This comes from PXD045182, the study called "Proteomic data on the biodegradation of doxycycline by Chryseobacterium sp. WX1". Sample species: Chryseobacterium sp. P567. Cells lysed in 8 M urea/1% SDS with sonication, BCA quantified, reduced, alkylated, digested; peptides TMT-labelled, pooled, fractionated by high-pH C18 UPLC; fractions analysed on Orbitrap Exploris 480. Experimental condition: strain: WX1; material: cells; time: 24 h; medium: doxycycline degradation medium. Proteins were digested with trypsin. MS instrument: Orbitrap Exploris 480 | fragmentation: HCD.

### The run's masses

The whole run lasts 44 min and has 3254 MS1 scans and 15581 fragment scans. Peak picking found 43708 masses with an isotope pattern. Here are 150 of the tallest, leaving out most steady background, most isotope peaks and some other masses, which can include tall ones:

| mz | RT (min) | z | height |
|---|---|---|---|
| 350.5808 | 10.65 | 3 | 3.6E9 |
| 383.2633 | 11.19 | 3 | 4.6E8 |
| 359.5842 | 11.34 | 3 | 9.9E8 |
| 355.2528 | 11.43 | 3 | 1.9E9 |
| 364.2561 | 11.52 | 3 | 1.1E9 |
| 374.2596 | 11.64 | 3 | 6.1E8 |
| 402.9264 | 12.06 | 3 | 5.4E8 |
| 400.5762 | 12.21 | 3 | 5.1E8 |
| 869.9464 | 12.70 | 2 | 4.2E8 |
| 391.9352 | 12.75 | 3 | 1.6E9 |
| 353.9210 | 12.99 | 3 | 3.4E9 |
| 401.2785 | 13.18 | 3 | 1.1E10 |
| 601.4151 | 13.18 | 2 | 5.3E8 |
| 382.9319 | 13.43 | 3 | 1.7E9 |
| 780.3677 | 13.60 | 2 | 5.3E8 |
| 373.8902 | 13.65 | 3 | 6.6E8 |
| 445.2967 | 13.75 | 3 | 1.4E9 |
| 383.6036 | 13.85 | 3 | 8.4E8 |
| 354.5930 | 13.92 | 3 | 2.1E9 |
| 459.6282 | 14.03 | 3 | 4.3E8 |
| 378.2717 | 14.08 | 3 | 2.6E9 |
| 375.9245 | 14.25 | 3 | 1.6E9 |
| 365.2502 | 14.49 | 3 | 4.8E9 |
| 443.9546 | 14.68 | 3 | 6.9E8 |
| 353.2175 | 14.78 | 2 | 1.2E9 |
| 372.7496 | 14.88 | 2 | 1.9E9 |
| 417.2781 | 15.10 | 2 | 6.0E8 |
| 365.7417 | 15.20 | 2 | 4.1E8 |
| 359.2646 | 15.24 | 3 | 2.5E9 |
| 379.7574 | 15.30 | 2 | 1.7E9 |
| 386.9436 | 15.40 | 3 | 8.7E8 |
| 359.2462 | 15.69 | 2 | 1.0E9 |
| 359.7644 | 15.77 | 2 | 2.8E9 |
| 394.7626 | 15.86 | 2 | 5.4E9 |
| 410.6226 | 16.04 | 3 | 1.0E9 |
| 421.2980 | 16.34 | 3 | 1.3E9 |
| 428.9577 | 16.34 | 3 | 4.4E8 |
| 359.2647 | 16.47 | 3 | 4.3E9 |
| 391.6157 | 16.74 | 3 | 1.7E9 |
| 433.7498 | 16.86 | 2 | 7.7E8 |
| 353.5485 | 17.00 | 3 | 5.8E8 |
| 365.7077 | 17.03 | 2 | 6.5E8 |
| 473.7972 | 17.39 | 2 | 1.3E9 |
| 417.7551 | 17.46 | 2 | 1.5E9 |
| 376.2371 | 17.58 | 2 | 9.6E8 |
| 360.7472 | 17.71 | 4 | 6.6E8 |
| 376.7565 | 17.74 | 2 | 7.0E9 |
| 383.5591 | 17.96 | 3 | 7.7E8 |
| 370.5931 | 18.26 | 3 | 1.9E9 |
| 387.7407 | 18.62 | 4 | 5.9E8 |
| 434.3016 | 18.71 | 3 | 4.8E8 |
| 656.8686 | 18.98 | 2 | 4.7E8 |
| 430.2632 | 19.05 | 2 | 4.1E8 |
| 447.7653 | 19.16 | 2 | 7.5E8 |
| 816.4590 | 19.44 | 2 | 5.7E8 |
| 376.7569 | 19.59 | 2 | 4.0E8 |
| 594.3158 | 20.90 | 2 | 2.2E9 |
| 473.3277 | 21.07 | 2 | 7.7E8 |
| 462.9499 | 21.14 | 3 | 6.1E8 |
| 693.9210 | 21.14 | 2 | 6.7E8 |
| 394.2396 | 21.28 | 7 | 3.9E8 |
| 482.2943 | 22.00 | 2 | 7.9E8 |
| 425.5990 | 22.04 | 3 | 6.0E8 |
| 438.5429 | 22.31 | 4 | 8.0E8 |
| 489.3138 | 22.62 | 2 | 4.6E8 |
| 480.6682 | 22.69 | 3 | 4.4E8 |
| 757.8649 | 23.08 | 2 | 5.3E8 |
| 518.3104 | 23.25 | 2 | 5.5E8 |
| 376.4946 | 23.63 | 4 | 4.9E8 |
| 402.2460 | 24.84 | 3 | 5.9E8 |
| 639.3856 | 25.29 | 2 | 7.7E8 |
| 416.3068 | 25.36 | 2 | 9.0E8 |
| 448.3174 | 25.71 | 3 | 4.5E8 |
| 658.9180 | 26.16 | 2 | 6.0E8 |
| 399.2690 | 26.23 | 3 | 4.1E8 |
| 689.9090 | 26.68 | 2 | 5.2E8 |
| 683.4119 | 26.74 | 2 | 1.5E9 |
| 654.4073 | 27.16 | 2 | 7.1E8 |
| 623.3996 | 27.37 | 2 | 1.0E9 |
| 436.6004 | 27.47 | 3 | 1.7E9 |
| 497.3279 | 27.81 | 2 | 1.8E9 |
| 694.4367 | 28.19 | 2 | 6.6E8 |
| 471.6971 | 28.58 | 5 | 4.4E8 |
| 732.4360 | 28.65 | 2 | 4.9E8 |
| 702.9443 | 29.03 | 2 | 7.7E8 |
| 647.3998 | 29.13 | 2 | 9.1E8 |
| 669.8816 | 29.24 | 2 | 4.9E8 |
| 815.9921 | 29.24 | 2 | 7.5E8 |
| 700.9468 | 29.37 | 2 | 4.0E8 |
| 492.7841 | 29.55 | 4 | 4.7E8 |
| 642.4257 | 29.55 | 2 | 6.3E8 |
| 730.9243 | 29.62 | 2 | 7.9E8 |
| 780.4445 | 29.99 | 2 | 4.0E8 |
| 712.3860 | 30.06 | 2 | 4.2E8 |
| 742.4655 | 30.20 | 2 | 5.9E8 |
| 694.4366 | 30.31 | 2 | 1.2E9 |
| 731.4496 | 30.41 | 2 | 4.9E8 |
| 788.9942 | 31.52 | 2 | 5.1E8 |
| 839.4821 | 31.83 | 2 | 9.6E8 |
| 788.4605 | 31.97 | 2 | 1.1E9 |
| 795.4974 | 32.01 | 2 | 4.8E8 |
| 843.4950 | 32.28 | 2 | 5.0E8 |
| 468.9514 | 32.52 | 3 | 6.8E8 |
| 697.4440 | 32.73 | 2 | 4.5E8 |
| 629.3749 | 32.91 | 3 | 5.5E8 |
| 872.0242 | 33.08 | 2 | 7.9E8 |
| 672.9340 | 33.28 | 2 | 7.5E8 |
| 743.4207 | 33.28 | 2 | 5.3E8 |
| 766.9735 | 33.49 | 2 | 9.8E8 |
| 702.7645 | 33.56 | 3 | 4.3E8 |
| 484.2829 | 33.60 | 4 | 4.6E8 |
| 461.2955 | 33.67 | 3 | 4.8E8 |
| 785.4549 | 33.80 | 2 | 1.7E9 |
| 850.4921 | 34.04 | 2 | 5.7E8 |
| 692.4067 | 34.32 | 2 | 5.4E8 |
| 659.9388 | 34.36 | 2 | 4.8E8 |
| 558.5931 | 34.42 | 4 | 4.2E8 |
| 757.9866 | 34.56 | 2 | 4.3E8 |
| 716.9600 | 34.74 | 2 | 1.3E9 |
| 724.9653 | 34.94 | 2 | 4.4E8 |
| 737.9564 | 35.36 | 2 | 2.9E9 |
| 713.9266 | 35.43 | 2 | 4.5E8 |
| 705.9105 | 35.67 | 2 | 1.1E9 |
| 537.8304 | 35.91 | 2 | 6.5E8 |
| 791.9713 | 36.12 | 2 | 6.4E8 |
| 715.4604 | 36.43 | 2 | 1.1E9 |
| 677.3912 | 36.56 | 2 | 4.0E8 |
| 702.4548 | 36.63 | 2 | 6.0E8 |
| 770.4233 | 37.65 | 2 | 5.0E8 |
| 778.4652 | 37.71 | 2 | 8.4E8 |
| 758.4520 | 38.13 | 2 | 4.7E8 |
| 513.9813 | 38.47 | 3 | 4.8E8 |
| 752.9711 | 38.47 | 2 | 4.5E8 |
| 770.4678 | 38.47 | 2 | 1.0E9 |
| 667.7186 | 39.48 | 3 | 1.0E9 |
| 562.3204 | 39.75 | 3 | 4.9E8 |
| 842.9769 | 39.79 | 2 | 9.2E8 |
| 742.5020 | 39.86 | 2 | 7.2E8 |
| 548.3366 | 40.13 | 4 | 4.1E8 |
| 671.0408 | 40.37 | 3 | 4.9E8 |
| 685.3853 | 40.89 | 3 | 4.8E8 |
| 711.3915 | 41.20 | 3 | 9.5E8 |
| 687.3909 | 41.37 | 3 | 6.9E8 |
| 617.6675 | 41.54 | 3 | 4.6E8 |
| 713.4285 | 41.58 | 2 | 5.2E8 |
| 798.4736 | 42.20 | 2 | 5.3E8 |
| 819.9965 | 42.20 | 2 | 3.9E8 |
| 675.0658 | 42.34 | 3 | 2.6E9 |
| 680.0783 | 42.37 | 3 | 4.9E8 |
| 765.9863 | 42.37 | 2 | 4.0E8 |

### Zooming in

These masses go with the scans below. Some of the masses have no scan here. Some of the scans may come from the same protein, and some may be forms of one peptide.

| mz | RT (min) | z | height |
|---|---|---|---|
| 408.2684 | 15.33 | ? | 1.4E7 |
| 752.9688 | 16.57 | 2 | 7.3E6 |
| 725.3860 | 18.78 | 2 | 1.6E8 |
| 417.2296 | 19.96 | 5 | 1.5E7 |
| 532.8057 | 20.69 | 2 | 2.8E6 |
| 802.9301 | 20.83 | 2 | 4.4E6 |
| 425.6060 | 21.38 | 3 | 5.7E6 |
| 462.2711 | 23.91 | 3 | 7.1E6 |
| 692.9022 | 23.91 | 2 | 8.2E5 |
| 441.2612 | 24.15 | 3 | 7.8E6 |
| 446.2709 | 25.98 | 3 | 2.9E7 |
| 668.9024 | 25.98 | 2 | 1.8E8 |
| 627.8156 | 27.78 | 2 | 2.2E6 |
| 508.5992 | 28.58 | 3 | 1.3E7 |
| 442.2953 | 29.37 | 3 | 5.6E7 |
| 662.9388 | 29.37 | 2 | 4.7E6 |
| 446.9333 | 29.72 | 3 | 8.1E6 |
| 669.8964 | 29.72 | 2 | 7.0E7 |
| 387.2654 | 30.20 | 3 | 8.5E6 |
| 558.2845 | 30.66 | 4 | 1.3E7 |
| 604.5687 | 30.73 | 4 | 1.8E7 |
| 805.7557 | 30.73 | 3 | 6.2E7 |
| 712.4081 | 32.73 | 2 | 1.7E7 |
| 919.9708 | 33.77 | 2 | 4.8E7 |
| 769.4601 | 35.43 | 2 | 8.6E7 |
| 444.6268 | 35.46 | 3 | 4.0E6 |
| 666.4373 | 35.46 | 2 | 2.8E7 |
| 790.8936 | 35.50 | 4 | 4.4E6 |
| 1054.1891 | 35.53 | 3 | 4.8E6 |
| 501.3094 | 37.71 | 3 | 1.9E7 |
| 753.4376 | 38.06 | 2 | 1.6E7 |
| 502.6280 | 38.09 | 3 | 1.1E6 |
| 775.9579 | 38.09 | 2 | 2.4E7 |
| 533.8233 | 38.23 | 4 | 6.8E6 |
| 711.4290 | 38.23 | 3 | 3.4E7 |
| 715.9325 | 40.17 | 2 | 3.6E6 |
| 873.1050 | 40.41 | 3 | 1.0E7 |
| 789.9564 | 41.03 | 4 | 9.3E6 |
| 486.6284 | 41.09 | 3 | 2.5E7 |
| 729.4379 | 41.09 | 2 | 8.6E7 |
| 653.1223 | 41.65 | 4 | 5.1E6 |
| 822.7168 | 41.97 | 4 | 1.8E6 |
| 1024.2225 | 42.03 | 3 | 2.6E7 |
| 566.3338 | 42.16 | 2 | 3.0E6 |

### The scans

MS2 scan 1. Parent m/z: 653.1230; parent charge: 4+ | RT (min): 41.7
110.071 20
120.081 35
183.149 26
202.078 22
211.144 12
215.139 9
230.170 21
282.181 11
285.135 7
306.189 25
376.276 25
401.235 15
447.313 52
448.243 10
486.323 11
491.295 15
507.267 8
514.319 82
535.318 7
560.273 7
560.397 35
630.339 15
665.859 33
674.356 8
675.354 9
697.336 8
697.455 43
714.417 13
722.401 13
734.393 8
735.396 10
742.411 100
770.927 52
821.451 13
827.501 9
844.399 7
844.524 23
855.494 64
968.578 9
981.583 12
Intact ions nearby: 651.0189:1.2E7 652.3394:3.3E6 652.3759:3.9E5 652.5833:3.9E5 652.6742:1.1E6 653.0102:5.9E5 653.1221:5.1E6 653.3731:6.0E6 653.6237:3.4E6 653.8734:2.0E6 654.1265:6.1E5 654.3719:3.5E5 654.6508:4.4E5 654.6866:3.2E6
Putative peptide: (tmt)-NGLPMLITPIAYDHFHIAK(tmt)
Confidence: secure
Interpreted peaks: 110.071 immonium H; 120.081 immonium F; 183.149 internal LP-CO; 211.144 internal LP; 215.139 internal IT; 230.170 whole tag; 282.181 y5+++; 285.135 internal HF; 376.276 y1; 401.235 b2; 447.313 y2; 486.323 a3; 491.295 y6++; 514.319 b3; 560.273 internal PIAYD; 560.397 y3; 630.339 y8++; 665.859 y9++; 697.455 y4; 714.417 a5; 722.401 y10++; 742.411 b5; 770.927 y11++; 821.451 y12++; 827.501 y5-NH3; 844.524 y5; 855.494 b6; 968.578 b7; 981.583 y6

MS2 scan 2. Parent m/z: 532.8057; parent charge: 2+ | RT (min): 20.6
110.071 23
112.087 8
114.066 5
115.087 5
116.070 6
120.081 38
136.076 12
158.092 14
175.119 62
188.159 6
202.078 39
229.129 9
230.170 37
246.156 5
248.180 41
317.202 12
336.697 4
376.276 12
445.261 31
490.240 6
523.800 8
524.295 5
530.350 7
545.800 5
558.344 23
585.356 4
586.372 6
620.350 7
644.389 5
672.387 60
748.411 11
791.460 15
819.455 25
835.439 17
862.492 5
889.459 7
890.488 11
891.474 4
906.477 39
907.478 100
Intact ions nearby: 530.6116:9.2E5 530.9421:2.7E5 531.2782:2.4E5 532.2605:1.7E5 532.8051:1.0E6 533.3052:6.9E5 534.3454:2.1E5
Putative peptide: (tmt)-SQLNFAR
Confidence: secure
Interpreted peaks: 112.087 immonium R-NH3; 120.081 immonium F; 158.092 y1-NH3; 175.119 y1; 229.129 y2-NH3; 230.170 whole tag; 246.156 y2; 317.202 b1; 445.261 b2; 490.240 y4-NH3; 523.800 p-H2O++; 524.295 p-NH3++; 530.350 a3; 558.344 b3; 620.350 y5; 644.389 a4; 672.387 b4; 748.411 y6; 791.460 a5; 819.455 b5; 862.492 a6; 890.488 b6

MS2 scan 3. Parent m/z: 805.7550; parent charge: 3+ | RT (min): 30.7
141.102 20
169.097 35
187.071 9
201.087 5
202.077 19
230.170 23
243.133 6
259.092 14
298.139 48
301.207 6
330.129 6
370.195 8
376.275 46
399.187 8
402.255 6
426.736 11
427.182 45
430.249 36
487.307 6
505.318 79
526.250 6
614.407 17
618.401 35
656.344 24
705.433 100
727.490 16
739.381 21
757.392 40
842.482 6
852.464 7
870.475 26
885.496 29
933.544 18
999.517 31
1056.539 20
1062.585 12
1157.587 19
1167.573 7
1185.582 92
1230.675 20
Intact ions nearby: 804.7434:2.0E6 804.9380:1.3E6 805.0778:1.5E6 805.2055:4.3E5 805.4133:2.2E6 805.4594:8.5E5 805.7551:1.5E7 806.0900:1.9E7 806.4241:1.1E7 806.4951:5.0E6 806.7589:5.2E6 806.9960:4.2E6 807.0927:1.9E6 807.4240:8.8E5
Putative peptide: (tmt)-AEPETLEGEPAEEVSIEK(tmt)
Confidence: secure
Interpreted peaks: 141.102 internal PA-CO; 169.097 internal PA; 187.071 internal EG; 201.087 internal AE; 230.170 whole tag; 243.133 internal LE; 259.092 internal EE; 298.139 internal EPA; 301.207 b1; 330.129 internal AEE; 376.275 y1; 402.255 a2; 427.182 internal EPAE; 430.249 b2; 487.307 y2-H2O; 505.318 y2; 526.250 internal PAEEV; 618.401 y3; 656.344 b4; 705.433 y4; 739.381 b5-H2O; 757.392 b5; 842.482 a6; 852.464 b6-H2O; 870.475 b6; 933.544 y6; 999.517 b7; 1056.539 b8; 1062.585 y7; 1157.587 a9; 1167.573 b9-H2O; 1185.582 b9; 1230.675 y9

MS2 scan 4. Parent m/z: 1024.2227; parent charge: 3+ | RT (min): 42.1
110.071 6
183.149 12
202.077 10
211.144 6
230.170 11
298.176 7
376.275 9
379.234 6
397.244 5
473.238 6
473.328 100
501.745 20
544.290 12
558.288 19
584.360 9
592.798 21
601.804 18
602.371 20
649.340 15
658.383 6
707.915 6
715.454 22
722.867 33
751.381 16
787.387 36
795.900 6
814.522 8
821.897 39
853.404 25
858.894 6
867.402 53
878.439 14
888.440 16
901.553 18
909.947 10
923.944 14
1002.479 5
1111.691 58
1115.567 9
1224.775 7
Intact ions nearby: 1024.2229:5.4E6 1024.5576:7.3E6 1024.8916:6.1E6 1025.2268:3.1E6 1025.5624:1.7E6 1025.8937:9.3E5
Putative peptide: (tmt)-ETYQHGGISLEEC(cam)IIPISVLEPK(tmt)
Confidence: secure
Interpreted peaks: 110.071 immonium H; 183.149 internal IP-CO; 211.144 internal IP; 230.170 whole tag; 298.176 internal PIS; 376.275 y1; 397.244 internal PISV; 473.238 b6++; 473.328 y2; 501.745 b7++; 558.288 b8++; 584.360 y3-H2O; 592.798 b9-H2O++; 601.804 b9++; 602.371 y3; 649.340 b10-H2O++; 715.454 y4; 722.867 b11++; 751.381 b4; 787.387 b12++; 814.522 y5; 858.894 b13-NH3++; 867.402 b13++; 888.440 b5; 901.553 y6; 923.944 b14++; 1002.479 b7; 1111.691 y8; 1115.567 b8; 1224.775 y9

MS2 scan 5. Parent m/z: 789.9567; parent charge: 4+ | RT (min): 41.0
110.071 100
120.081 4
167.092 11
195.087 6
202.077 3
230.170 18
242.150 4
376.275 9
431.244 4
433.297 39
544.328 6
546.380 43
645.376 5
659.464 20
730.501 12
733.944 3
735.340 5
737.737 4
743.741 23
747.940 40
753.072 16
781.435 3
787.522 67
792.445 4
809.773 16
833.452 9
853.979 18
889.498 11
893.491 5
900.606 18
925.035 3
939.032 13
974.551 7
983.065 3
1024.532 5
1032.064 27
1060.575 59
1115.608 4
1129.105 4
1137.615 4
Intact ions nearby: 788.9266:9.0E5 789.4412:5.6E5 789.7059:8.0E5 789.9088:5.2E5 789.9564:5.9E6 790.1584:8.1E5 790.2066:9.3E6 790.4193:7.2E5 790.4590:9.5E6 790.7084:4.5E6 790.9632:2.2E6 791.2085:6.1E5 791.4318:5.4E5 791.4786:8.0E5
Putative peptide: (tmt)-SNITFTMIK(tmt)PDAVADGHIGAILGK(tmt)
Confidence: secure
Interpreted peaks: 110.071 immonium H; 120.081 immonium F; 167.092 internal GH-CO; 195.087 internal GH; 230.170 whole tag; 242.150 internal AVA; 376.275 y1; 431.244 b2; 433.297 y2; 544.328 b3; 546.380 y3; 645.376 b4; 659.464 y4; 730.501 y5; 747.940 b9++; 753.072 b17+++; 787.522 y6; 792.445 b5; 809.773 b19+++; 833.452 b20+++; 853.979 b11++; 889.498 b12++; 893.491 b6; 900.606 y7; 939.032 b13++; 974.551 b14++; 1024.532 b7; 1032.064 b15++; 1060.575 b16++; 1129.105 b17++; 1137.615 b8

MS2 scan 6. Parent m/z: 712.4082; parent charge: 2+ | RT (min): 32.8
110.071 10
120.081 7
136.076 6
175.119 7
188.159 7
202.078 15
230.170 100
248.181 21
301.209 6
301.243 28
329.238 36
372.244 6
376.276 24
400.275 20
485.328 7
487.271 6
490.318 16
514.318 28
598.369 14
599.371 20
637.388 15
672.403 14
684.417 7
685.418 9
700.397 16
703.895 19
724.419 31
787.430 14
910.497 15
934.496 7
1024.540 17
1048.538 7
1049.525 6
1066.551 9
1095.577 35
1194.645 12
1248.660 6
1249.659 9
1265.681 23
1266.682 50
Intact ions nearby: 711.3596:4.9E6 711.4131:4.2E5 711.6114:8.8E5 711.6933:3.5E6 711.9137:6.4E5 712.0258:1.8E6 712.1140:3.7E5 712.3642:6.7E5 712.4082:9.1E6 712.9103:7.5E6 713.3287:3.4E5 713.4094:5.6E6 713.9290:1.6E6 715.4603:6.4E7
Putative peptide: (tmt)-VANWSFNK(tmt)
Confidence: secure
Interpreted peaks: 120.081 immonium F; 230.170 whole tag; 301.243 a1; 329.238 b1; 376.276 y1; 400.275 b2; 490.318 y2; 514.318 b3; 637.388 y3; 672.403 a4; 700.397 b4; 703.895 p-NH3++; 724.419 y4; 787.430 b5; 910.497 y5; 934.496 b6; 1024.540 y6; 1048.538 b7; 1095.577 y7

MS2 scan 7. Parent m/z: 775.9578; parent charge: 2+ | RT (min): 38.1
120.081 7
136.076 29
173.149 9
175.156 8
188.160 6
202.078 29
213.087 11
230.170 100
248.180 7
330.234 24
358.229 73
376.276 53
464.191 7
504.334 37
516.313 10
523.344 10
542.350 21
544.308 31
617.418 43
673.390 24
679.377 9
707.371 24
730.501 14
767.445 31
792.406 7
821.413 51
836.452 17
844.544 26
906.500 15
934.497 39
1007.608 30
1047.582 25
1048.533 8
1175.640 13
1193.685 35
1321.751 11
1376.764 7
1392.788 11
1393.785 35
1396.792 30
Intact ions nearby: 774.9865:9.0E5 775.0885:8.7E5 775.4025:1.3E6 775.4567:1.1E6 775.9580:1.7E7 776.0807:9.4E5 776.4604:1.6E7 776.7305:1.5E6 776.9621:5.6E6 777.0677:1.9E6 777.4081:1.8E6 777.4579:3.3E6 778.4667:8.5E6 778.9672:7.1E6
Putative peptide: (tmt)-QWYNILQK(tmt)
Confidence: secure
Interpreted peaks: 136.076 immonium Y; 230.170 whole tag; 330.234 a1; 358.229 b1; 376.276 y1; 464.191 internal WYN; 504.334 y2; 516.313 a2; 544.308 b2; 617.418 y3; 679.377 a3; 707.371 b3; 730.501 y4; 767.445 p-NH3++; 821.413 b4; 844.544 y5; 906.500 a5; 934.497 b5; 1007.608 y6; 1047.582 b6; 1175.640 b7; 1193.685 y7

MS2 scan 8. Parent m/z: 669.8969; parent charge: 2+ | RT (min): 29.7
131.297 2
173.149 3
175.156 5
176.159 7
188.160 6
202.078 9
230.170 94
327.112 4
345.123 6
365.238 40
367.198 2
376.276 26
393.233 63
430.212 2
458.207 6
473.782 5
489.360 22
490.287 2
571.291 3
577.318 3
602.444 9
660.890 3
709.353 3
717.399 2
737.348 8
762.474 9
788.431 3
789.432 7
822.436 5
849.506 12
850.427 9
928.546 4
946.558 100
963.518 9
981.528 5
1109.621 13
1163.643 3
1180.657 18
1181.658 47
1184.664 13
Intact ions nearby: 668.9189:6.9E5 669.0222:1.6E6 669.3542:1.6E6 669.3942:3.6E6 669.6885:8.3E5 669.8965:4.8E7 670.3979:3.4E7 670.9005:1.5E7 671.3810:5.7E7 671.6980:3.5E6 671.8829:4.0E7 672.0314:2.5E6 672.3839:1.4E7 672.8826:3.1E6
Putative peptide: (tmt)-YPSC(cam)ILK(tmt)
Confidence: secure
Interpreted peaks: 230.170 whole tag; 327.112 internal PSC(cam)-H2O; 345.123 internal PSC(cam); 365.238 a1; 376.276 y1; 393.233 b1; 458.207 internal PSC(cam)I; 473.782 y6++; 489.360 y2; 490.287 b2; 571.291 internal PSC(cam)IL; 577.318 b3; 602.444 y3; 660.890 p-H2O++; 709.353 a4; 737.348 b4; 762.474 y4; 822.436 a5; 849.506 y5; 850.427 b5; 928.546 y6-H2O; 946.558 y6; 963.518 b6

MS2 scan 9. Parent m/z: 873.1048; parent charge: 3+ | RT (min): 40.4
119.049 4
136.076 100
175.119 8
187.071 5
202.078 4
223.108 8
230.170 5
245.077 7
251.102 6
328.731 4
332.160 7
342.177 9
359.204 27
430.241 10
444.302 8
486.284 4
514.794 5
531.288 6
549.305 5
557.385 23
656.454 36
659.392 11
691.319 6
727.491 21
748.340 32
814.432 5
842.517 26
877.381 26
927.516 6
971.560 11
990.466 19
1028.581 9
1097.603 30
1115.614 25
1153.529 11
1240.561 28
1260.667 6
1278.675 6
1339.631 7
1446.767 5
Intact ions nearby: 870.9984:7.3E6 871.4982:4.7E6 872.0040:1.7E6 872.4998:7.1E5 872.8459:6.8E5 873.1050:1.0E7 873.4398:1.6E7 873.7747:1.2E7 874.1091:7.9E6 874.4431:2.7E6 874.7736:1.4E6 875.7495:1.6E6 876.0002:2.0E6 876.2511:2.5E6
Putative peptide: (tmt)-TLLVADEGSYVSYLEGC(cam)TAPSR
Confidence: probable
Alternative assignments: (tmt)-TLVIADEGSYVSYLEGC(cam)TAPSR - outside chance
Another sequence also explains some of the peaks.
Interpreted peaks (first sequence): 136.076 immonium Y; 175.119 y1; 187.071 internal AD; 223.108 internal SY-CO; 230.170 whole tag; 245.077 internal DE; 251.102 internal SY; 342.177 y3-NH3; 359.204 y3; 430.241 y4; 444.302 b2; 531.288 y5; 557.385 b3; 656.454 b4; 691.319 y6; 727.491 b5; 748.340 y7; 842.517 b6; 877.381 y8; 971.560 b7; 990.466 y9; 1028.581 b8; 1097.603 b9-H2O; 1115.614 b9; 1153.529 y10; 1240.561 y11; 1260.667 b10-H2O; 1278.675 b10; 1339.631 y12; 1446.767 b12-H2O

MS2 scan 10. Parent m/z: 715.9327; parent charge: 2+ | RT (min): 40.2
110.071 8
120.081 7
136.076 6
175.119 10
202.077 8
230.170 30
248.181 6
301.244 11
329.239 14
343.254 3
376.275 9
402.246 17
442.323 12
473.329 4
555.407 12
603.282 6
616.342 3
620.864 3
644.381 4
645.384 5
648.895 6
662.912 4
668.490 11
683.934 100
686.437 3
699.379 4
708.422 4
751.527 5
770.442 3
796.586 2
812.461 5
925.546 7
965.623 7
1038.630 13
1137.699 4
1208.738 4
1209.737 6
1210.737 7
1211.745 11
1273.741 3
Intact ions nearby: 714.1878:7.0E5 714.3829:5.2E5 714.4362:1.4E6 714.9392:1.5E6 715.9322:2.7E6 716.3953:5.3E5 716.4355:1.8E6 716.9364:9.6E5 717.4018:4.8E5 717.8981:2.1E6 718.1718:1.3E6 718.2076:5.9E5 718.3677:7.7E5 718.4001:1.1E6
Putative peptide: (tmt)-VLLLM(ox)VDNLR
Confidence: secure
Interpreted peaks: 175.119 y1; 230.170 whole tag; 301.244 a1; 329.239 b1; 402.246 y3; 442.323 b2; 555.407 b3; 616.342 y5; 668.490 b4; 683.934 p-CH4SO++; 699.379 y6-CH4SO; 751.527 b5-CH4SO; 812.461 y7-CH4SO; 925.546 y8-CH4SO; 965.623 b7-CH4SO; 1038.630 y9-CH4SO

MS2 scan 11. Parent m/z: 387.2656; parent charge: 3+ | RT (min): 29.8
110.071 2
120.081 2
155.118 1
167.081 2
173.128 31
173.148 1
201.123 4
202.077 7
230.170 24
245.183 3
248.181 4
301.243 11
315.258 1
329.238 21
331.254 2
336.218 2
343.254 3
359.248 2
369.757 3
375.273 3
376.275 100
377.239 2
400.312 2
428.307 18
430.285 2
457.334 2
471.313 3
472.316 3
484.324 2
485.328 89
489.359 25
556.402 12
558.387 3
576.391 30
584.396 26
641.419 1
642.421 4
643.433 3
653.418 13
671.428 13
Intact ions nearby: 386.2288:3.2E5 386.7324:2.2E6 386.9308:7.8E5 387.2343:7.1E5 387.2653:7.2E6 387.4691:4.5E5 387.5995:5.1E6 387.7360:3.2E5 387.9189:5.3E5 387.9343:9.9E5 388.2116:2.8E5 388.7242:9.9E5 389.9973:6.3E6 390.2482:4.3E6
Putative peptide: (tmt)-VVGVSLK(tmt)
Confidence: probable
Interpreted peaks: 173.128 internal SL-CO; 201.123 internal SL; 230.170 whole tag; 245.183 y2++; 301.243 a1; 329.238 b1; 359.248 y1-NH3; 376.275 y1; 400.312 a2; 428.307 b2; 457.334 a3; 485.328 b3; 489.359 y2; 556.402 a4; 576.391 y3; 584.396 b4; 643.433 a5; 653.418 b5-H2O; 671.428 b5

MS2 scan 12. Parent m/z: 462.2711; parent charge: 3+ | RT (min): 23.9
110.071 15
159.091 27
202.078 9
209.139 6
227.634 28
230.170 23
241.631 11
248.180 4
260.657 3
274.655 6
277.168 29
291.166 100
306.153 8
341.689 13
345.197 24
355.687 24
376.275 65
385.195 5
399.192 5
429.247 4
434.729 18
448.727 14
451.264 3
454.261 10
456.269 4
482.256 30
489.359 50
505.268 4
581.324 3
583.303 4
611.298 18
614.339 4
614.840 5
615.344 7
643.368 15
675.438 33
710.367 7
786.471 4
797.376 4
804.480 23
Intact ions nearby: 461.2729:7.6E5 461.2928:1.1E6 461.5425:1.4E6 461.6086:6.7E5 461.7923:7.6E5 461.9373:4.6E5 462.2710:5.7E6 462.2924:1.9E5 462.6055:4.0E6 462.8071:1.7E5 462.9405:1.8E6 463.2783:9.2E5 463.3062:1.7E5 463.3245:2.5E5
Putative peptide: (tmt)-DHEVWIK(tmt)
Confidence: secure
Interpreted peaks: 110.071 immonium H; 159.091 immonium W; 230.170 whole tag; 241.631 b2++; 306.153 b3++; 345.197 b1; 355.687 b4++; 376.275 y1; 448.727 b5++; 454.261 a2; 456.269 p-H2O+++; 482.256 b2; 489.359 y2; 505.268 b6++; 583.303 a3; 611.298 b3; 675.438 y3; 710.367 b4

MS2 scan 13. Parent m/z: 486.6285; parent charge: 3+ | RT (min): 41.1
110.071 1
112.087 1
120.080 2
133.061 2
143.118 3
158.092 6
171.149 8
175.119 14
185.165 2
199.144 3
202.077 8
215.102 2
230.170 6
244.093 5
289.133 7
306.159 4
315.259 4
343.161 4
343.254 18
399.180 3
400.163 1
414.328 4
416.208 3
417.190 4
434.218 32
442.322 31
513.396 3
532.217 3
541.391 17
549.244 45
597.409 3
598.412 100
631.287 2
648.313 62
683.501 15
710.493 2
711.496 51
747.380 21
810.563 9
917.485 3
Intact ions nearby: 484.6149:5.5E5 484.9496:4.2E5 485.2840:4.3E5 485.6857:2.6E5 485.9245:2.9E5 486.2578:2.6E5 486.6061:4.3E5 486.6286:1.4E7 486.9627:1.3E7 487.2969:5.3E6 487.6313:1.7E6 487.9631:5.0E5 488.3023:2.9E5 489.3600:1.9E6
Putative peptide: (tmt)-LVVGLVVDQMR
Confidence: secure
Interpreted peaks: 112.087 immonium R-NH3; 158.092 y1-NH3; 171.149 internal VV-CO; 175.119 y1; 199.144 internal VV; 215.102 internal VD; 230.170 whole tag; 244.093 internal DQ; 289.133 y2-NH3; 306.159 y2; 315.259 a1; 343.161 internal VDQ; 343.254 b1; 414.328 a2; 416.208 y3-H2O; 417.190 y3-NH3; 434.218 y3; 442.322 b2; 513.396 a3; 532.217 y4-NH3; 541.391 b3; 549.244 y4; 598.412 b4; 631.287 y5-NH3; 648.313 y5; 683.501 a5; 711.496 b5; 747.380 y6; 810.563 b6; 917.485 y8

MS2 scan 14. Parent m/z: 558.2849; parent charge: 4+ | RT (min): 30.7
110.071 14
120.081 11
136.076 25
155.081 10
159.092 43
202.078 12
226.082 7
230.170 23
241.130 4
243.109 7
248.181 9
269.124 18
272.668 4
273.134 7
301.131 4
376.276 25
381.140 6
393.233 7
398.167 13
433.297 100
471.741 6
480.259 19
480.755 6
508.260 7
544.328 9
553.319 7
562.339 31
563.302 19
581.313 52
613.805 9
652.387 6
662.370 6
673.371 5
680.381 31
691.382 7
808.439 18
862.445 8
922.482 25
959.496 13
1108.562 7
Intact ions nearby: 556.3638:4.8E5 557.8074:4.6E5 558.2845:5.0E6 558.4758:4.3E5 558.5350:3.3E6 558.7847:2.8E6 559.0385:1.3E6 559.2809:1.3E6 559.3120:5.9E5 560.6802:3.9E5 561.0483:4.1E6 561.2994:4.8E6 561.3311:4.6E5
Putative peptide: (tmt)-YSTVQNWYPGNEEGK(tmt)
Confidence: secure
Interpreted peaks: 136.076 immonium Y; 155.081 internal PG; 159.092 immonium W; 230.170 whole tag; 243.109 internal QN; 269.124 internal PGN; 272.668 y3-H2O++; 273.134 internal NW-CO; 301.131 internal NW; 376.276 y1; 393.233 b1; 398.167 internal PGNE; 433.297 y2; 471.741 y7-NH3++; 544.328 y3-H2O; 553.319 a3; 562.339 y3; 563.302 b3-H2O; 581.313 b3; 652.387 a4; 662.370 b4-H2O; 673.371 y4-H2O; 680.381 b4; 691.382 y4; 808.439 b5; 862.445 y6; 922.482 b6; 959.496 y7; 1108.562 b7

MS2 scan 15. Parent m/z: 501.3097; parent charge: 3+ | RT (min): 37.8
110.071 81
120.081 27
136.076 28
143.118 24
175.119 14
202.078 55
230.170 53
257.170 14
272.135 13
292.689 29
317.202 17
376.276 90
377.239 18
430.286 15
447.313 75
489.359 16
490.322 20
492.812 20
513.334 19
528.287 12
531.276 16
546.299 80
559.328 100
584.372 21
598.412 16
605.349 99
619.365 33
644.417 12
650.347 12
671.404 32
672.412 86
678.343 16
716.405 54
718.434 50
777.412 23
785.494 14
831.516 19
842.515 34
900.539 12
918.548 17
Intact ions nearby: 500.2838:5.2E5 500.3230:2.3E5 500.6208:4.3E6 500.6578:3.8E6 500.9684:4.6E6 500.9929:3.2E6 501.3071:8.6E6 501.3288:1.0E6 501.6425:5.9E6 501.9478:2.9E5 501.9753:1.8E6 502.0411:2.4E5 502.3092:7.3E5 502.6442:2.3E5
Putative peptide: (tmt)-FIDILSHAK(tmt)
Confidence: secure
Interpreted peaks: 110.071 immonium H; 120.081 immonium F; 230.170 whole tag; 292.689 y3++; 376.276 y1; 377.239 b1; 430.286 y2-NH3; 447.313 y2; 490.322 b2; 584.372 y3; 605.349 b3; 671.404 y4; 718.434 b4; 831.516 b5; 900.539 b6-H2O; 918.548 b6

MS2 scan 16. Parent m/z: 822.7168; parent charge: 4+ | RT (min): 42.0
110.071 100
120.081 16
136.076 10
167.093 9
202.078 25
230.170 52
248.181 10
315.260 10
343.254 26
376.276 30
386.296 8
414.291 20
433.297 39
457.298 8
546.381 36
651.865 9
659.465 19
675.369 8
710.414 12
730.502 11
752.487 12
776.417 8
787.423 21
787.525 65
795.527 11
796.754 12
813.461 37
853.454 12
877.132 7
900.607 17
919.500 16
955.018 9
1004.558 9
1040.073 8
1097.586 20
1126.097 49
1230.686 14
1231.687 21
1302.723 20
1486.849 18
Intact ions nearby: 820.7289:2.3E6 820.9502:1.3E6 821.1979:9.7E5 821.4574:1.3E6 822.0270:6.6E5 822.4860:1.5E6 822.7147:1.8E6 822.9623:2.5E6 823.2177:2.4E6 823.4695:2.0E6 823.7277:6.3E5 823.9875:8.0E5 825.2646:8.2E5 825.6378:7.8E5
Compared with scan 5, this peptide measures about 131.04 Da heavier. The peaks in common include scan 5's y1, y2, y3, y4, y5, y6 and y7. Moved by the same mass, divided by the ion's charge: that scan's b3 to 675.369 (b4 here), b4 to 776.417 (b5 here), b9++ to 813.461 (b10++ here), b11++ to 919.500 (b12++ here), b12++ to 955.018 (b13++ here).
Putative peptide: (tmt)-MSNITFTMIK(tmt)PDAVADGHIGAILGK(tmt)
Confidence: secure
Interpreted peaks: 110.071 immonium H; 120.081 immonium F; 230.170 whole tag; 376.276 y1; 433.297 y2; 546.381 y3; 659.465 y4; 675.369 b4; 730.502 y5; 776.417 b5; 787.525 y6; 796.754 b18+++; 813.461 b10++; 853.454 b20+++; 877.132 b21+++; 900.607 y7; 919.500 b12++; 955.018 b13++; 1004.558 b14++; 1040.073 b15++; 1097.586 b16++; 1126.097 b17++

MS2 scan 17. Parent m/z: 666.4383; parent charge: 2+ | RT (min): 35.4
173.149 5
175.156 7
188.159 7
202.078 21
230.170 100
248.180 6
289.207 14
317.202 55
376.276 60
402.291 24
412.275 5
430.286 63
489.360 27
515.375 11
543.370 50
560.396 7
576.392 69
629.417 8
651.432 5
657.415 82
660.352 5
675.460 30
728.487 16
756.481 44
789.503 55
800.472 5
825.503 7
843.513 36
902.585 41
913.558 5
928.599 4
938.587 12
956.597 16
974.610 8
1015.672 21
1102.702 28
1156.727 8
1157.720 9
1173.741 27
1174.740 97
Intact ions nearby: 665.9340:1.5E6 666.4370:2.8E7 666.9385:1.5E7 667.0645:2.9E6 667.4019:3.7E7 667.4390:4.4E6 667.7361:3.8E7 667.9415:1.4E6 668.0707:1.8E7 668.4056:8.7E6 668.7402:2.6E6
Putative peptide: (tmt)-SLLNVSLK(tmt)
Confidence: secure
Interpreted peaks: 230.170 whole tag; 289.207 a1; 317.202 b1; 376.276 y1; 402.291 a2; 412.275 b2-H2O; 430.286 b2; 489.360 y2; 515.375 a3; 543.370 b3; 576.392 y3; 629.417 a4; 657.415 b4; 675.460 y4; 728.487 a5; 756.481 b5; 789.503 y5; 825.503 b6-H2O; 843.513 b6; 902.585 y6; 928.599 a7; 938.587 b7-H2O; 956.597 b7; 1015.672 y7

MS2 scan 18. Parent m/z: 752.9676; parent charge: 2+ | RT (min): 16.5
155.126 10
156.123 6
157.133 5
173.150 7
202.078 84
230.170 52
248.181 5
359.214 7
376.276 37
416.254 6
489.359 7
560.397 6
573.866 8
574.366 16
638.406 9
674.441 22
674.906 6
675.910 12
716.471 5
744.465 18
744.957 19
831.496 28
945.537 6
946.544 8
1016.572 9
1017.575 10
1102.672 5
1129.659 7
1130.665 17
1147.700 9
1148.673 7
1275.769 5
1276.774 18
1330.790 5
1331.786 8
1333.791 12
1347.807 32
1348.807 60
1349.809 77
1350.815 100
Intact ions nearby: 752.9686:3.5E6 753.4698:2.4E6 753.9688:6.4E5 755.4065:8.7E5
Putative peptide: (tmt)-EK(tmt)DNALK(tmt)
Confidence: secure
Interpreted peaks: 230.170 whole tag; 359.214 b1; 376.276 y1; 489.359 y2; 560.397 y3; 573.866 y6++; 674.441 y4; 716.471 b2; 744.465 p-NH3++; 831.496 b3; 945.537 b4; 1016.572 b5; 1017.575 b5 isotope; 1129.659 b6

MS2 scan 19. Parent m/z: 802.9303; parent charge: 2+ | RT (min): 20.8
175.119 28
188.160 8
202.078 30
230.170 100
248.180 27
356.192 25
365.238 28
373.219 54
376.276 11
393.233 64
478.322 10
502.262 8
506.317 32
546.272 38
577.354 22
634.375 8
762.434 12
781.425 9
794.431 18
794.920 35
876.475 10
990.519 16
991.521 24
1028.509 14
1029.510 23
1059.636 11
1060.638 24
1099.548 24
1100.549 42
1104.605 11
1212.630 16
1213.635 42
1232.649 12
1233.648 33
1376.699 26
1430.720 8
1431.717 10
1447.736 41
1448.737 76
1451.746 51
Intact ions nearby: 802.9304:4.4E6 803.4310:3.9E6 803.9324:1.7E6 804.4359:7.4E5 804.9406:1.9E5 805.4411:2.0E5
Putative peptide: (tmt)-YIAGQNNIEPTR
Confidence: secure
Interpreted peaks: 175.119 y1; 230.170 whole tag; 356.192 y3-NH3; 365.238 a1; 373.219 y3; 393.233 b1; 478.322 a2; 502.262 y4; 506.317 b2; 577.354 b3; 634.375 b4; 762.434 b5; 876.475 b6; 990.519 b7; 1028.509 y9; 1099.548 y10; 1212.630 y11; 1232.649 b9

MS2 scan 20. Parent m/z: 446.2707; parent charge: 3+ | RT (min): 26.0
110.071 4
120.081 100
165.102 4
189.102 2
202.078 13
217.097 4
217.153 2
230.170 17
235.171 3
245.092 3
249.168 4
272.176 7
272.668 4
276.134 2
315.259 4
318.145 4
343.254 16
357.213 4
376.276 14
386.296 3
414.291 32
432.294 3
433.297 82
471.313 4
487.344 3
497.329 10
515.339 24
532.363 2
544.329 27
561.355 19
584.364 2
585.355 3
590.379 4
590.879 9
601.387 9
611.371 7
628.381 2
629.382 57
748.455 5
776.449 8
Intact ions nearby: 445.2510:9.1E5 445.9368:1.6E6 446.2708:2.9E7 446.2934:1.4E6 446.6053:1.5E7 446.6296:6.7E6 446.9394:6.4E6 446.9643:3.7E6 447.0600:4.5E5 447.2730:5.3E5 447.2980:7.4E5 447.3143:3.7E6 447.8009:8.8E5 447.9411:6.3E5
Putative peptide: (tmt)-LATNFQGK(tmt)
Confidence: secure
Interpreted peaks: 120.081 immonium F; 217.153 y2++; 230.170 whole tag; 272.668 y3-NH3++; 276.134 internal FQ; 315.259 a1; 343.254 b1; 376.276 y1; 386.296 a2; 414.291 b2; 433.297 y2; 487.344 a3; 497.329 b3-H2O; 515.339 b3; 544.329 y3-NH3; 561.355 y3; 601.387 a4; 611.371 b4-H2O; 629.382 b4; 748.455 a5; 776.449 b5

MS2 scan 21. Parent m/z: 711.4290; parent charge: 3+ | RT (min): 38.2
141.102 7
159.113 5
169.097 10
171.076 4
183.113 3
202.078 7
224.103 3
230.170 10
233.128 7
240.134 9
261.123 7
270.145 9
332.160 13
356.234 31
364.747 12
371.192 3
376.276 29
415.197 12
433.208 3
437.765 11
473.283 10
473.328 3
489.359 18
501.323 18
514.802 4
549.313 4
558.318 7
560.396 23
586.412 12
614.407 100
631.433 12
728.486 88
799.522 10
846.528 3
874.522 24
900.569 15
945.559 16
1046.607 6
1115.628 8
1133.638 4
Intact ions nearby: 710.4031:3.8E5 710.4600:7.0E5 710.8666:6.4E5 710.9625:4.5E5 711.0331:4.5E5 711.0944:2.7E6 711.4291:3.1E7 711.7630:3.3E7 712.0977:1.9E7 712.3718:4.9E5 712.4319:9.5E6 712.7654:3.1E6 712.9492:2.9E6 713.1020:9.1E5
Putative peptide: (tmt)-TLGIPYATSVTAPAAIK(tmt)
Confidence: secure
Interpreted peaks: 141.102 internal AP-CO; 169.097 internal AP; 230.170 whole tag; 233.128 internal PY-CO; 240.134 internal APA; 261.123 internal PY; 270.145 internal TAP; 332.160 internal PYA; 356.234 y5-NH3++; 364.747 y5++; 376.276 y1; 433.208 internal PYAT; 473.328 a3; 489.359 y2; 501.323 b3; 560.396 y3; 586.412 a4; 614.407 b4; 631.433 y4; 728.486 y5; 799.522 y6; 846.528 a6; 874.522 b6; 900.569 y7; 945.559 b7; 1046.607 b8; 1115.628 b9-H2O; 1133.638 b9

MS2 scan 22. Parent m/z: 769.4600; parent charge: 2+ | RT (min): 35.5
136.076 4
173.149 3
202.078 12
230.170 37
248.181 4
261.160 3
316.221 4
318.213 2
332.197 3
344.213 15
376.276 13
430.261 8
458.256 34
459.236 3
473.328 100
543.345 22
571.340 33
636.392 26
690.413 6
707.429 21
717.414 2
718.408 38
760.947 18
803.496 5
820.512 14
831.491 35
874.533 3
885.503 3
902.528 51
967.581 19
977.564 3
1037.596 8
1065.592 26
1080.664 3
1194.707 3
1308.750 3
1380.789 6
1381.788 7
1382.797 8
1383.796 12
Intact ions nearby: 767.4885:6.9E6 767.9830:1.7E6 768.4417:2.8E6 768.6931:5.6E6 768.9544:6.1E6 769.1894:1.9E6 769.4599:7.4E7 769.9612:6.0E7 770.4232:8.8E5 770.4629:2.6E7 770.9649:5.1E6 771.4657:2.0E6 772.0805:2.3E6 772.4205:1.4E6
Putative peptide: (tmt)-NNIFLAYPK(tmt)
Confidence: secure
Interpreted peaks: 136.076 immonium Y; 230.170 whole tag; 261.160 internal IF; 316.221 a1; 332.197 internal FLA; 344.213 b1; 376.276 y1; 430.261 a2; 458.256 b2; 473.328 y2; 543.345 a3; 571.340 b3; 636.392 y3; 690.413 a4; 707.429 y4; 718.408 b4; 760.947 p-NH3++; 803.496 a5; 820.512 y5; 831.491 b5; 874.533 a6; 885.503 b6-NH3; 902.528 b6; 967.581 y6; 1037.596 a7; 1065.592 b7; 1080.664 y7; 1194.707 y8

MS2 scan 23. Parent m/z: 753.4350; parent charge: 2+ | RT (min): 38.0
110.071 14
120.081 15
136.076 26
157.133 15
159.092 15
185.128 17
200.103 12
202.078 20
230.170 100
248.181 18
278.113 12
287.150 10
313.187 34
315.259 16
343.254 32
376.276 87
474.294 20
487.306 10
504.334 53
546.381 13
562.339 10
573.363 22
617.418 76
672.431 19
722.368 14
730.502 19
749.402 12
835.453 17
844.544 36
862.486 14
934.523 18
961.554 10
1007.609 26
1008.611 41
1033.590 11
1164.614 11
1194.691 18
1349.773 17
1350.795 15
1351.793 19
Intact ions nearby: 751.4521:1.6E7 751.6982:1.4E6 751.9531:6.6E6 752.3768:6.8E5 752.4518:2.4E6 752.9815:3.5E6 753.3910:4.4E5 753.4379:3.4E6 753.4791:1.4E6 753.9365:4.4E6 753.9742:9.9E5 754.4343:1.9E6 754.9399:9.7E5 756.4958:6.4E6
Compared with scan 7, this peptide measures about 45.05 Da lighter. Shared peaks include that scan's y1, y2, y3, y4, y5 and y6. Shifted by that mass: scan 7's b1 to 313.187 (b3 here).
Putative peptide: LAQWYNILQK(tmt)
Confidence: secure
Interpreted peaks: 136.076 immonium Y; 157.133 a2; 159.092 immonium W; 185.128 b2; 200.103 internal AQ; 230.170 whole tag; 278.113 internal YN; 313.187 b3; 376.276 y1; 487.306 y2-NH3; 504.334 y2; 617.418 y3; 730.502 y4; 844.544 y5; 1007.609 y6

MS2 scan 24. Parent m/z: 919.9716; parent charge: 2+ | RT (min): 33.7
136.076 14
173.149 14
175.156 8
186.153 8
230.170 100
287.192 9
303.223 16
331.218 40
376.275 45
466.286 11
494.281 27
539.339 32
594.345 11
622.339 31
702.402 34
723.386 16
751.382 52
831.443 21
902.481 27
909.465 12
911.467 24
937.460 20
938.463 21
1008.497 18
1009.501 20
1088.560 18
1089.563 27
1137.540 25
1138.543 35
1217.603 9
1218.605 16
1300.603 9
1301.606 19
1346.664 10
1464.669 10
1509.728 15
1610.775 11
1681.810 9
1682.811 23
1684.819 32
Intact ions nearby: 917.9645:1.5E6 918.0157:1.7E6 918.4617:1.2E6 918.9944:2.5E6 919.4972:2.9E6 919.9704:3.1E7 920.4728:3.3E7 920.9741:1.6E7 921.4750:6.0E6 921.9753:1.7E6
Putative peptide: (tmt)-TYQEWAEYYK(tmt)
Confidence: secure
Interpreted peaks: 136.076 immonium Y; 230.170 whole tag; 303.223 a1; 331.218 b1; 376.275 y1; 466.286 a2; 494.281 b2; 539.339 y2; 594.345 a3; 622.339 b3; 702.402 y3; 723.386 a4; 751.382 b4; 831.443 y4; 902.481 y5; 909.465 a5; 937.460 b5; 938.463 b5 isotope; 1008.497 b6; 1009.501 b6 isotope; 1088.560 y6; 1137.540 b7; 1217.603 y7; 1300.603 b8

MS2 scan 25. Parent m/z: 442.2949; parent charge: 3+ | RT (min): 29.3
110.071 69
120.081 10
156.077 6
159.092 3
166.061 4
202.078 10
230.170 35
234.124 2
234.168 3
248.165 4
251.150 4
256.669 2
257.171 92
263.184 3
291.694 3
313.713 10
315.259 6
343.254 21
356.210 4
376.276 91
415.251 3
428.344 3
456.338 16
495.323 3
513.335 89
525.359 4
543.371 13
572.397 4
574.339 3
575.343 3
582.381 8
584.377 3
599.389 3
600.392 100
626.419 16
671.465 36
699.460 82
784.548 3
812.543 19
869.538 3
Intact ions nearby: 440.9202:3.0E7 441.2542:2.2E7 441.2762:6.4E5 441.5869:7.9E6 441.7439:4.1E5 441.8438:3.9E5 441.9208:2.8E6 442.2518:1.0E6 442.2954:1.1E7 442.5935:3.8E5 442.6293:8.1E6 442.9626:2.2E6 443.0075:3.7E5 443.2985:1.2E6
Putative peptide: (tmt)-LISGVIHK(tmt)
Confidence: secure
Interpreted peaks: 110.071 immonium H; 230.170 whole tag; 251.150 internal IH; 257.171 y2++; 313.713 y3++; 315.259 a1; 343.254 b1; 376.276 y1; 428.344 a2; 456.338 b2; 495.323 y2-H2O; 513.335 y2; 525.359 b3-H2O; 543.371 b3; 572.397 a4; 582.381 b4-H2O; 600.392 b4; 626.419 y3; 671.465 a5; 699.460 b5; 784.548 a6; 812.543 b6; 869.538 y6

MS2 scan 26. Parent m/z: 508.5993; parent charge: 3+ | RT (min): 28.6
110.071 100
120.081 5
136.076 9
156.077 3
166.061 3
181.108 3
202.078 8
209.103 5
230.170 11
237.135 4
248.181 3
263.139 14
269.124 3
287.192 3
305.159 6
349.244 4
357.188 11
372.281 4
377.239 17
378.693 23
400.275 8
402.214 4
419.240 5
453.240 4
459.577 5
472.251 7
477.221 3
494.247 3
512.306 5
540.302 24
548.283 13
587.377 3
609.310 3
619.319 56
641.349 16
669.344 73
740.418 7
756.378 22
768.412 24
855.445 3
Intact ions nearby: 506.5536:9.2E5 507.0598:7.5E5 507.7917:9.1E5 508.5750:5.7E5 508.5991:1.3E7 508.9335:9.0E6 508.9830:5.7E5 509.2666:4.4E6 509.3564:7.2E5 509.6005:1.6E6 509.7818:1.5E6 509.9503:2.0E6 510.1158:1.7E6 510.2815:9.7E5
Putative peptide: (tmt)-FYEVHAERPF
Confidence: secure
Interpreted peaks: 110.071 immonium H; 120.081 immonium F; 136.076 immonium Y; 181.108 internal HA-CO; 209.103 internal HA; 230.170 whole tag; 237.135 internal VH; 263.139 y2; 349.244 a1; 357.188 internal AER; 377.239 b1; 378.693 y6++; 402.214 y3-NH3; 419.240 y3; 453.240 b5++; 494.247 internal HAER; 512.306 a2; 540.302 b2; 548.283 y4; 619.319 y5; 641.349 a3; 669.344 b3; 740.418 a4; 756.378 y6; 768.412 b4; 855.445 y7

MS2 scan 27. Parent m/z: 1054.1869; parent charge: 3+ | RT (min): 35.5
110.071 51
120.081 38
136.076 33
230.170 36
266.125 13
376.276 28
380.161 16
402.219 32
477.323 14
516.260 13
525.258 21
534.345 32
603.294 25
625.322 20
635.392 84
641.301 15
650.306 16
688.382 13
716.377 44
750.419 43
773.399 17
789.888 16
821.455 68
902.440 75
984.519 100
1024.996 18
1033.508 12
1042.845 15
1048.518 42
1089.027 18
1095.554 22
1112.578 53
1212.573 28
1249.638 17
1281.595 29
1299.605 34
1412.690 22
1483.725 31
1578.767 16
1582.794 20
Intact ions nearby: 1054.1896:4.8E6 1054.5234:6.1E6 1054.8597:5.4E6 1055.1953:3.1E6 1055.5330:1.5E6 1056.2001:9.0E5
Putative peptide: (tmt)-GDNSIGEFYSIAVTNNHQYADTGTK(tmt)
Confidence: secure
Interpreted peaks: 110.071 immonium H; 120.081 immonium F; 136.076 immonium Y; 230.170 whole tag; 266.125 internal HQ; 376.276 y1; 402.219 b2; 477.323 y2; 516.260 b3; 534.345 y3; 603.294 b4; 625.322 y9++; 635.392 y4; 688.382 a5; 716.377 b5; 750.419 y5; 773.399 b6; 789.888 y12++; 821.455 y6; 902.440 b7; 984.519 y7; 1024.996 b17++; 1048.518 p-NH3+++; 1089.027 b18++; 1095.554 y8-NH3; 1112.578 y8; 1212.573 b9; 1249.638 y9; 1281.595 b10-H2O; 1299.605 b10; 1412.690 b11; 1483.725 b12; 1578.767 y12; 1582.794 b13

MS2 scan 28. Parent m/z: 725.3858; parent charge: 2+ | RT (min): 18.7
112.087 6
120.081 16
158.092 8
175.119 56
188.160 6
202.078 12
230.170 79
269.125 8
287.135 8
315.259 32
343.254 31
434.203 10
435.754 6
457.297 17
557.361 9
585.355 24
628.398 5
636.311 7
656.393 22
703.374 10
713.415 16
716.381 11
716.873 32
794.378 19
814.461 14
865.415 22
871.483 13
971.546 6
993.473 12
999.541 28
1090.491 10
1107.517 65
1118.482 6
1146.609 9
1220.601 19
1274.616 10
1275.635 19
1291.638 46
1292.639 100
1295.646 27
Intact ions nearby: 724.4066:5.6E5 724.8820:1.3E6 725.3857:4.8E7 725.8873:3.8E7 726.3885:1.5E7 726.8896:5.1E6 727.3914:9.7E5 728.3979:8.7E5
Putative peptide: (tmt)-INQAGTGQFER
Confidence: secure
Interpreted peaks: 112.087 immonium R-NH3; 120.081 immonium F; 158.092 y1-NH3; 175.119 y1; 230.170 whole tag; 287.135 y2-NH3; 315.259 a1; 343.254 b1; 434.203 y3-NH3; 457.297 b2; 557.361 a3; 585.355 b3; 628.398 a4; 636.311 y5; 656.393 b4; 713.415 b5; 716.381 p-H2O++; 716.873 p-NH3++; 794.378 y7; 814.461 b6; 865.415 y8; 871.483 b7; 971.546 a8; 993.473 y9; 999.541 b8; 1090.491 y10-NH3; 1107.517 y10; 1146.609 b9

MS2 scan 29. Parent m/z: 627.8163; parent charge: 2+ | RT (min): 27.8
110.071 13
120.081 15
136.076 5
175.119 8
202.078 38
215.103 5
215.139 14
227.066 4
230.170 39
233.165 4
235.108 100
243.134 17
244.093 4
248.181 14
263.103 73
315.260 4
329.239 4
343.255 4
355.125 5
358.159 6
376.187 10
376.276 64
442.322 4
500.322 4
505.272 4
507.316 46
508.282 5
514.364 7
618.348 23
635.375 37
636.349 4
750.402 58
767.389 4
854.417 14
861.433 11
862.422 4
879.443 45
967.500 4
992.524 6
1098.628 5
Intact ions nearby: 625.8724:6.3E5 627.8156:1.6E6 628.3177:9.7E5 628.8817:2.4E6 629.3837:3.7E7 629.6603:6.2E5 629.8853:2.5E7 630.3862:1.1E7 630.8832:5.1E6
Putative peptide: DFLEDQMK(tmt)
Confidence: secure
Interpreted peaks: 120.081 immonium F; 215.139 internal LE-CO; 230.170 whole tag; 235.108 a2; 243.134 internal LE; 244.093 internal DQ; 263.103 b2; 358.159 internal LED; 376.187 b3; 376.276 y1; 507.316 y2; 618.348 y3-NH3; 635.375 y3; 750.402 y4; 861.433 y5-H2O; 862.422 y5-NH3; 879.443 y5; 992.524 y6

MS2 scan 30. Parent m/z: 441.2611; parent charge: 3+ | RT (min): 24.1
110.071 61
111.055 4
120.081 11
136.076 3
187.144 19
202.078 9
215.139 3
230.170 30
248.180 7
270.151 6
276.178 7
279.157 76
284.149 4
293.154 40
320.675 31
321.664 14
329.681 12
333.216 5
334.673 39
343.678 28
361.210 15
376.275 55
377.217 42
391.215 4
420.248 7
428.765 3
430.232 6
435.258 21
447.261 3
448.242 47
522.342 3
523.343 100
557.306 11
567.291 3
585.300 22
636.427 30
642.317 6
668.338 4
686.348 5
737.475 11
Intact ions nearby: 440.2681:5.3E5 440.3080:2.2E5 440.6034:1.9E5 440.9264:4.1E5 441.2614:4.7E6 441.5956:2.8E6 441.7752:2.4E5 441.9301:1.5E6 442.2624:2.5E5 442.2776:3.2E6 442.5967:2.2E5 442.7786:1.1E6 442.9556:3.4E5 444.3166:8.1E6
Putative peptide: (tmt)-MSHTLFK(tmt)
Confidence: secure
Interpreted peaks: 110.071 immonium H; 120.081 immonium F; 187.144 internal TL-CO; 215.139 internal TL; 230.170 whole tag; 284.149 b3-H2O++; 293.154 b3++; 333.216 a1; 334.673 b4-H2O++; 343.678 b4++; 361.210 b1; 376.275 y1; 391.215 b5-H2O++; 420.248 a2; 428.765 y5-H2O++; 430.232 b2-H2O; 435.258 p-H2O+++; 448.242 b2; 523.343 y2; 557.306 a3; 567.291 b3-H2O; 585.300 b3; 636.427 y3; 668.338 b4-H2O; 686.348 b4; 737.475 y4

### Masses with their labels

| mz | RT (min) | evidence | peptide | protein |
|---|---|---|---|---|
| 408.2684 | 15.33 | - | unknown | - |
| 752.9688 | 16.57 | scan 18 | (tmt)-EK(tmt)DNALK(tmt) | PglZ domain-containing protein (A0A411DJM0) |
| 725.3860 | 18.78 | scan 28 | (tmt)-INQAGTGQFER | sufB |
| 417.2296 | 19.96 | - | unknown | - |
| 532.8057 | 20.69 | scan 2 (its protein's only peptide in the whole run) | (tmt)-SQLNFAR | RNA polymerase sigma factor (A0A411DMG1) (rests on one peptide) |
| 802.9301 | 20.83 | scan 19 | (tmt)-YIAGQNNIEPTR | TonB-dependent receptor (A0A411DN59) |
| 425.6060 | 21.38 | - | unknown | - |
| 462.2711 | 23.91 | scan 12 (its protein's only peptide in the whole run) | (tmt)-DHEVWIK(tmt) | cysK (rests on one peptide) |
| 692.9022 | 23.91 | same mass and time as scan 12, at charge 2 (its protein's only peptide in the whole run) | (tmt)-DHEVWIK(tmt) | cysK (rests on one peptide) |
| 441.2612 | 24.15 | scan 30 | (tmt)-MSHTLFK(tmt) | PglZ domain-containing protein (A0A411DJM0) |
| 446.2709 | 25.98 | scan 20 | (tmt)-LATNFQGK(tmt) | Alkaline phosphatase family protein (A0A411DJM1) |
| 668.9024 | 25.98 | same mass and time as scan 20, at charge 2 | (tmt)-LATNFQGK(tmt) | Alkaline phosphatase family protein (A0A411DJM1) |
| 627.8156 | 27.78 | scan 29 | DFLEDQMK(tmt) | PglZ domain-containing protein (A0A411DJM0) |
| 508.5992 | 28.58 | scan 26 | (tmt)-FYEVHAERPF | ndk |
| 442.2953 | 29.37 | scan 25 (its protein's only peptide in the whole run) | (tmt)-LISGVIHK(tmt) | Glycoside hydrolase family 125 protein (A0A411DRD1) (rests on one peptide) |
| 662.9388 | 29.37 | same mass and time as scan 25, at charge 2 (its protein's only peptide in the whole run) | (tmt)-LISGVIHK(tmt) | Glycoside hydrolase family 125 protein (A0A411DRD1) (rests on one peptide) |
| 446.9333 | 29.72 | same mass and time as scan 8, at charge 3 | (tmt)-YPSC(cam)ILK(tmt) | sufB |
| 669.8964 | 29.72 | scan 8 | (tmt)-YPSC(cam)ILK(tmt) | sufB |
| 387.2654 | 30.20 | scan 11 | (tmt)-VVGVSLK(tmt) | Alkaline phosphatase family protein (A0A411DJM1) |
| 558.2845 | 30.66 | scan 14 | (tmt)-YSTVQNWYPGNEEGK(tmt) | sufB |
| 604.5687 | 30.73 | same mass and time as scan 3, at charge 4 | (tmt)-AEPETLEGEPAEEVSIEK(tmt) | Uncharacterized protein (A0A1Z3W825) |
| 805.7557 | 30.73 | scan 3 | (tmt)-AEPETLEGEPAEEVSIEK(tmt) | Uncharacterized protein (A0A1Z3W825) |
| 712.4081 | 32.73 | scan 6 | (tmt)-VANWSFNK(tmt) | TonB-dependent receptor (A0A411DN59) |
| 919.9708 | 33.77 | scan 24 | (tmt)-TYQEWAEYYK(tmt) | PglZ domain-containing protein (A0A411DJM0) |
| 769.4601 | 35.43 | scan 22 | (tmt)-NNIFLAYPK(tmt) | PglZ domain-containing protein (A0A411DJM0) |
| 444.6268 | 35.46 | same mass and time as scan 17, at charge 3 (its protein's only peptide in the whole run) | (tmt)-SLLNVSLK(tmt) | CusA/CzcA family heavy metal efflux RND transporter (A0AAD0YVE4) (rests on one peptide) |
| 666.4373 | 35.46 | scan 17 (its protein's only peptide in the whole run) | (tmt)-SLLNVSLK(tmt) | CusA/CzcA family heavy metal efflux RND transporter (A0AAD0YVE4) (rests on one peptide) |
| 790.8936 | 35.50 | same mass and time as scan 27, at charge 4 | (tmt)-GDNSIGEFYSIAVTNNHQYADTGTK(tmt) | sufB |
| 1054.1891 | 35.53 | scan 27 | (tmt)-GDNSIGEFYSIAVTNNHQYADTGTK(tmt) | sufB |
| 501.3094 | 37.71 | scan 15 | (tmt)-FIDILSHAK(tmt) | PglZ domain-containing protein (A0A411DJM0) |
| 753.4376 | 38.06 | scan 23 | LAQWYNILQK(tmt) | Uncharacterized protein (A0A1Z3W825) |
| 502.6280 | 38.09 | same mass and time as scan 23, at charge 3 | LAQWYNILQK(tmt) | Uncharacterized protein (A0A1Z3W825) |
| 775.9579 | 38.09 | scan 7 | (tmt)-QWYNILQK(tmt) | Uncharacterized protein (A0A1Z3W825) |
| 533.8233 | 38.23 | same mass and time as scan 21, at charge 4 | (tmt)-TLGIPYATSVTAPAAIK(tmt) | Erythromycin biosynthesis protein CIII-like C-terminal domain-containing protein (A0A411DKM4) |
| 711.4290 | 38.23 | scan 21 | (tmt)-TLGIPYATSVTAPAAIK(tmt) | Erythromycin biosynthesis protein CIII-like C-terminal domain-containing protein (A0A411DKM4) |
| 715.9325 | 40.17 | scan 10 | (tmt)-VLLLM(ox)VDNLR | PglZ domain-containing protein (A0A411DJM0) |
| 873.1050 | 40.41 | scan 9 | (tmt)-TLLVADEGSYVSYLEGC(cam)TAPSR | sufB |
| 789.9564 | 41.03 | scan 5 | (tmt)-SNITFTMIK(tmt)PDAVADGHIGAILGK(tmt) | ndk |
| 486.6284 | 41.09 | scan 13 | (tmt)-LVVGLVVDQMR | Alkaline phosphatase family protein (A0A411DJM1) |
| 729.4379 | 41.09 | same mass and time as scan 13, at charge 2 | (tmt)-LVVGLVVDQMR | Alkaline phosphatase family protein (A0A411DJM1) |
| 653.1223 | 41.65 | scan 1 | (tmt)-NGLPMLITPIAYDHFHIAK(tmt) | Erythromycin biosynthesis protein CIII-like C-terminal domain-containing protein (A0A411DKM4) |
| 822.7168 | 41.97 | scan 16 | (tmt)-MSNITFTMIK(tmt)PDAVADGHIGAILGK(tmt) | ndk |
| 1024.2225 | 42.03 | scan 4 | (tmt)-ETYQHGGISLEEC(cam)IIPISVLEPK(tmt) | a variant or close relative of PglZ domain-containing protein (A0A411DJM0) |
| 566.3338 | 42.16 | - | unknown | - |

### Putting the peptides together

- Scans 1 and 21: 2 peptides of Erythromycin biosynthesis protein CIII-like C-terminal domain-containing protein (EU348_06900, A0A411DKM4, Chryseobacterium indologenes). These scans cover residues 130-146 and 711-729 of its 800 residues.
- Scans 3, 7 and 23: 3 peptides of Uncharacterized protein (EG352_18925, A0A1Z3W825, Chryseobacterium indologenes). These scans cover residues 112-121 and 133-150 of its 185 residues.
- Scans 4, 10, 15, 18, 22, 24, 29 and 30: 8 peptides of PglZ domain-containing protein (EU348_04975, A0A411DJM0, Chryseobacterium indologenes) or of its close relatives.
- Scans 5, 16 and 26: 3 peptides of Nucleoside diphosphate kinase (ndk, A0A0N0IW66, Chryseobacterium indologenes). These scans cover residues 1-25 and 49-58 of its 138 residues.
- Scans 6 and 19: 2 peptides of TonB-dependent receptor (EU348_11260, A0A411DN59, Chryseobacterium indologenes). These scans cover residues 413-424 and 450-457 of its 745 residues.
- Scans 8, 9, 14, 27 and 28: 5 peptides of Fe-S cluster assembly protein SufB (sufB, A0A411DRQ0, Chryseobacterium indologenes). These scans cover residues 214-246, 268-282 and 316-347 of its 482 residues.
- Scans 11, 13 and 20: 3 peptides of Alkaline phosphatase family protein (EU348_04510, A0A411DJM1, Chryseobacterium indologenes). These scans cover residues 33-43 and 150-164 of its 548 residues.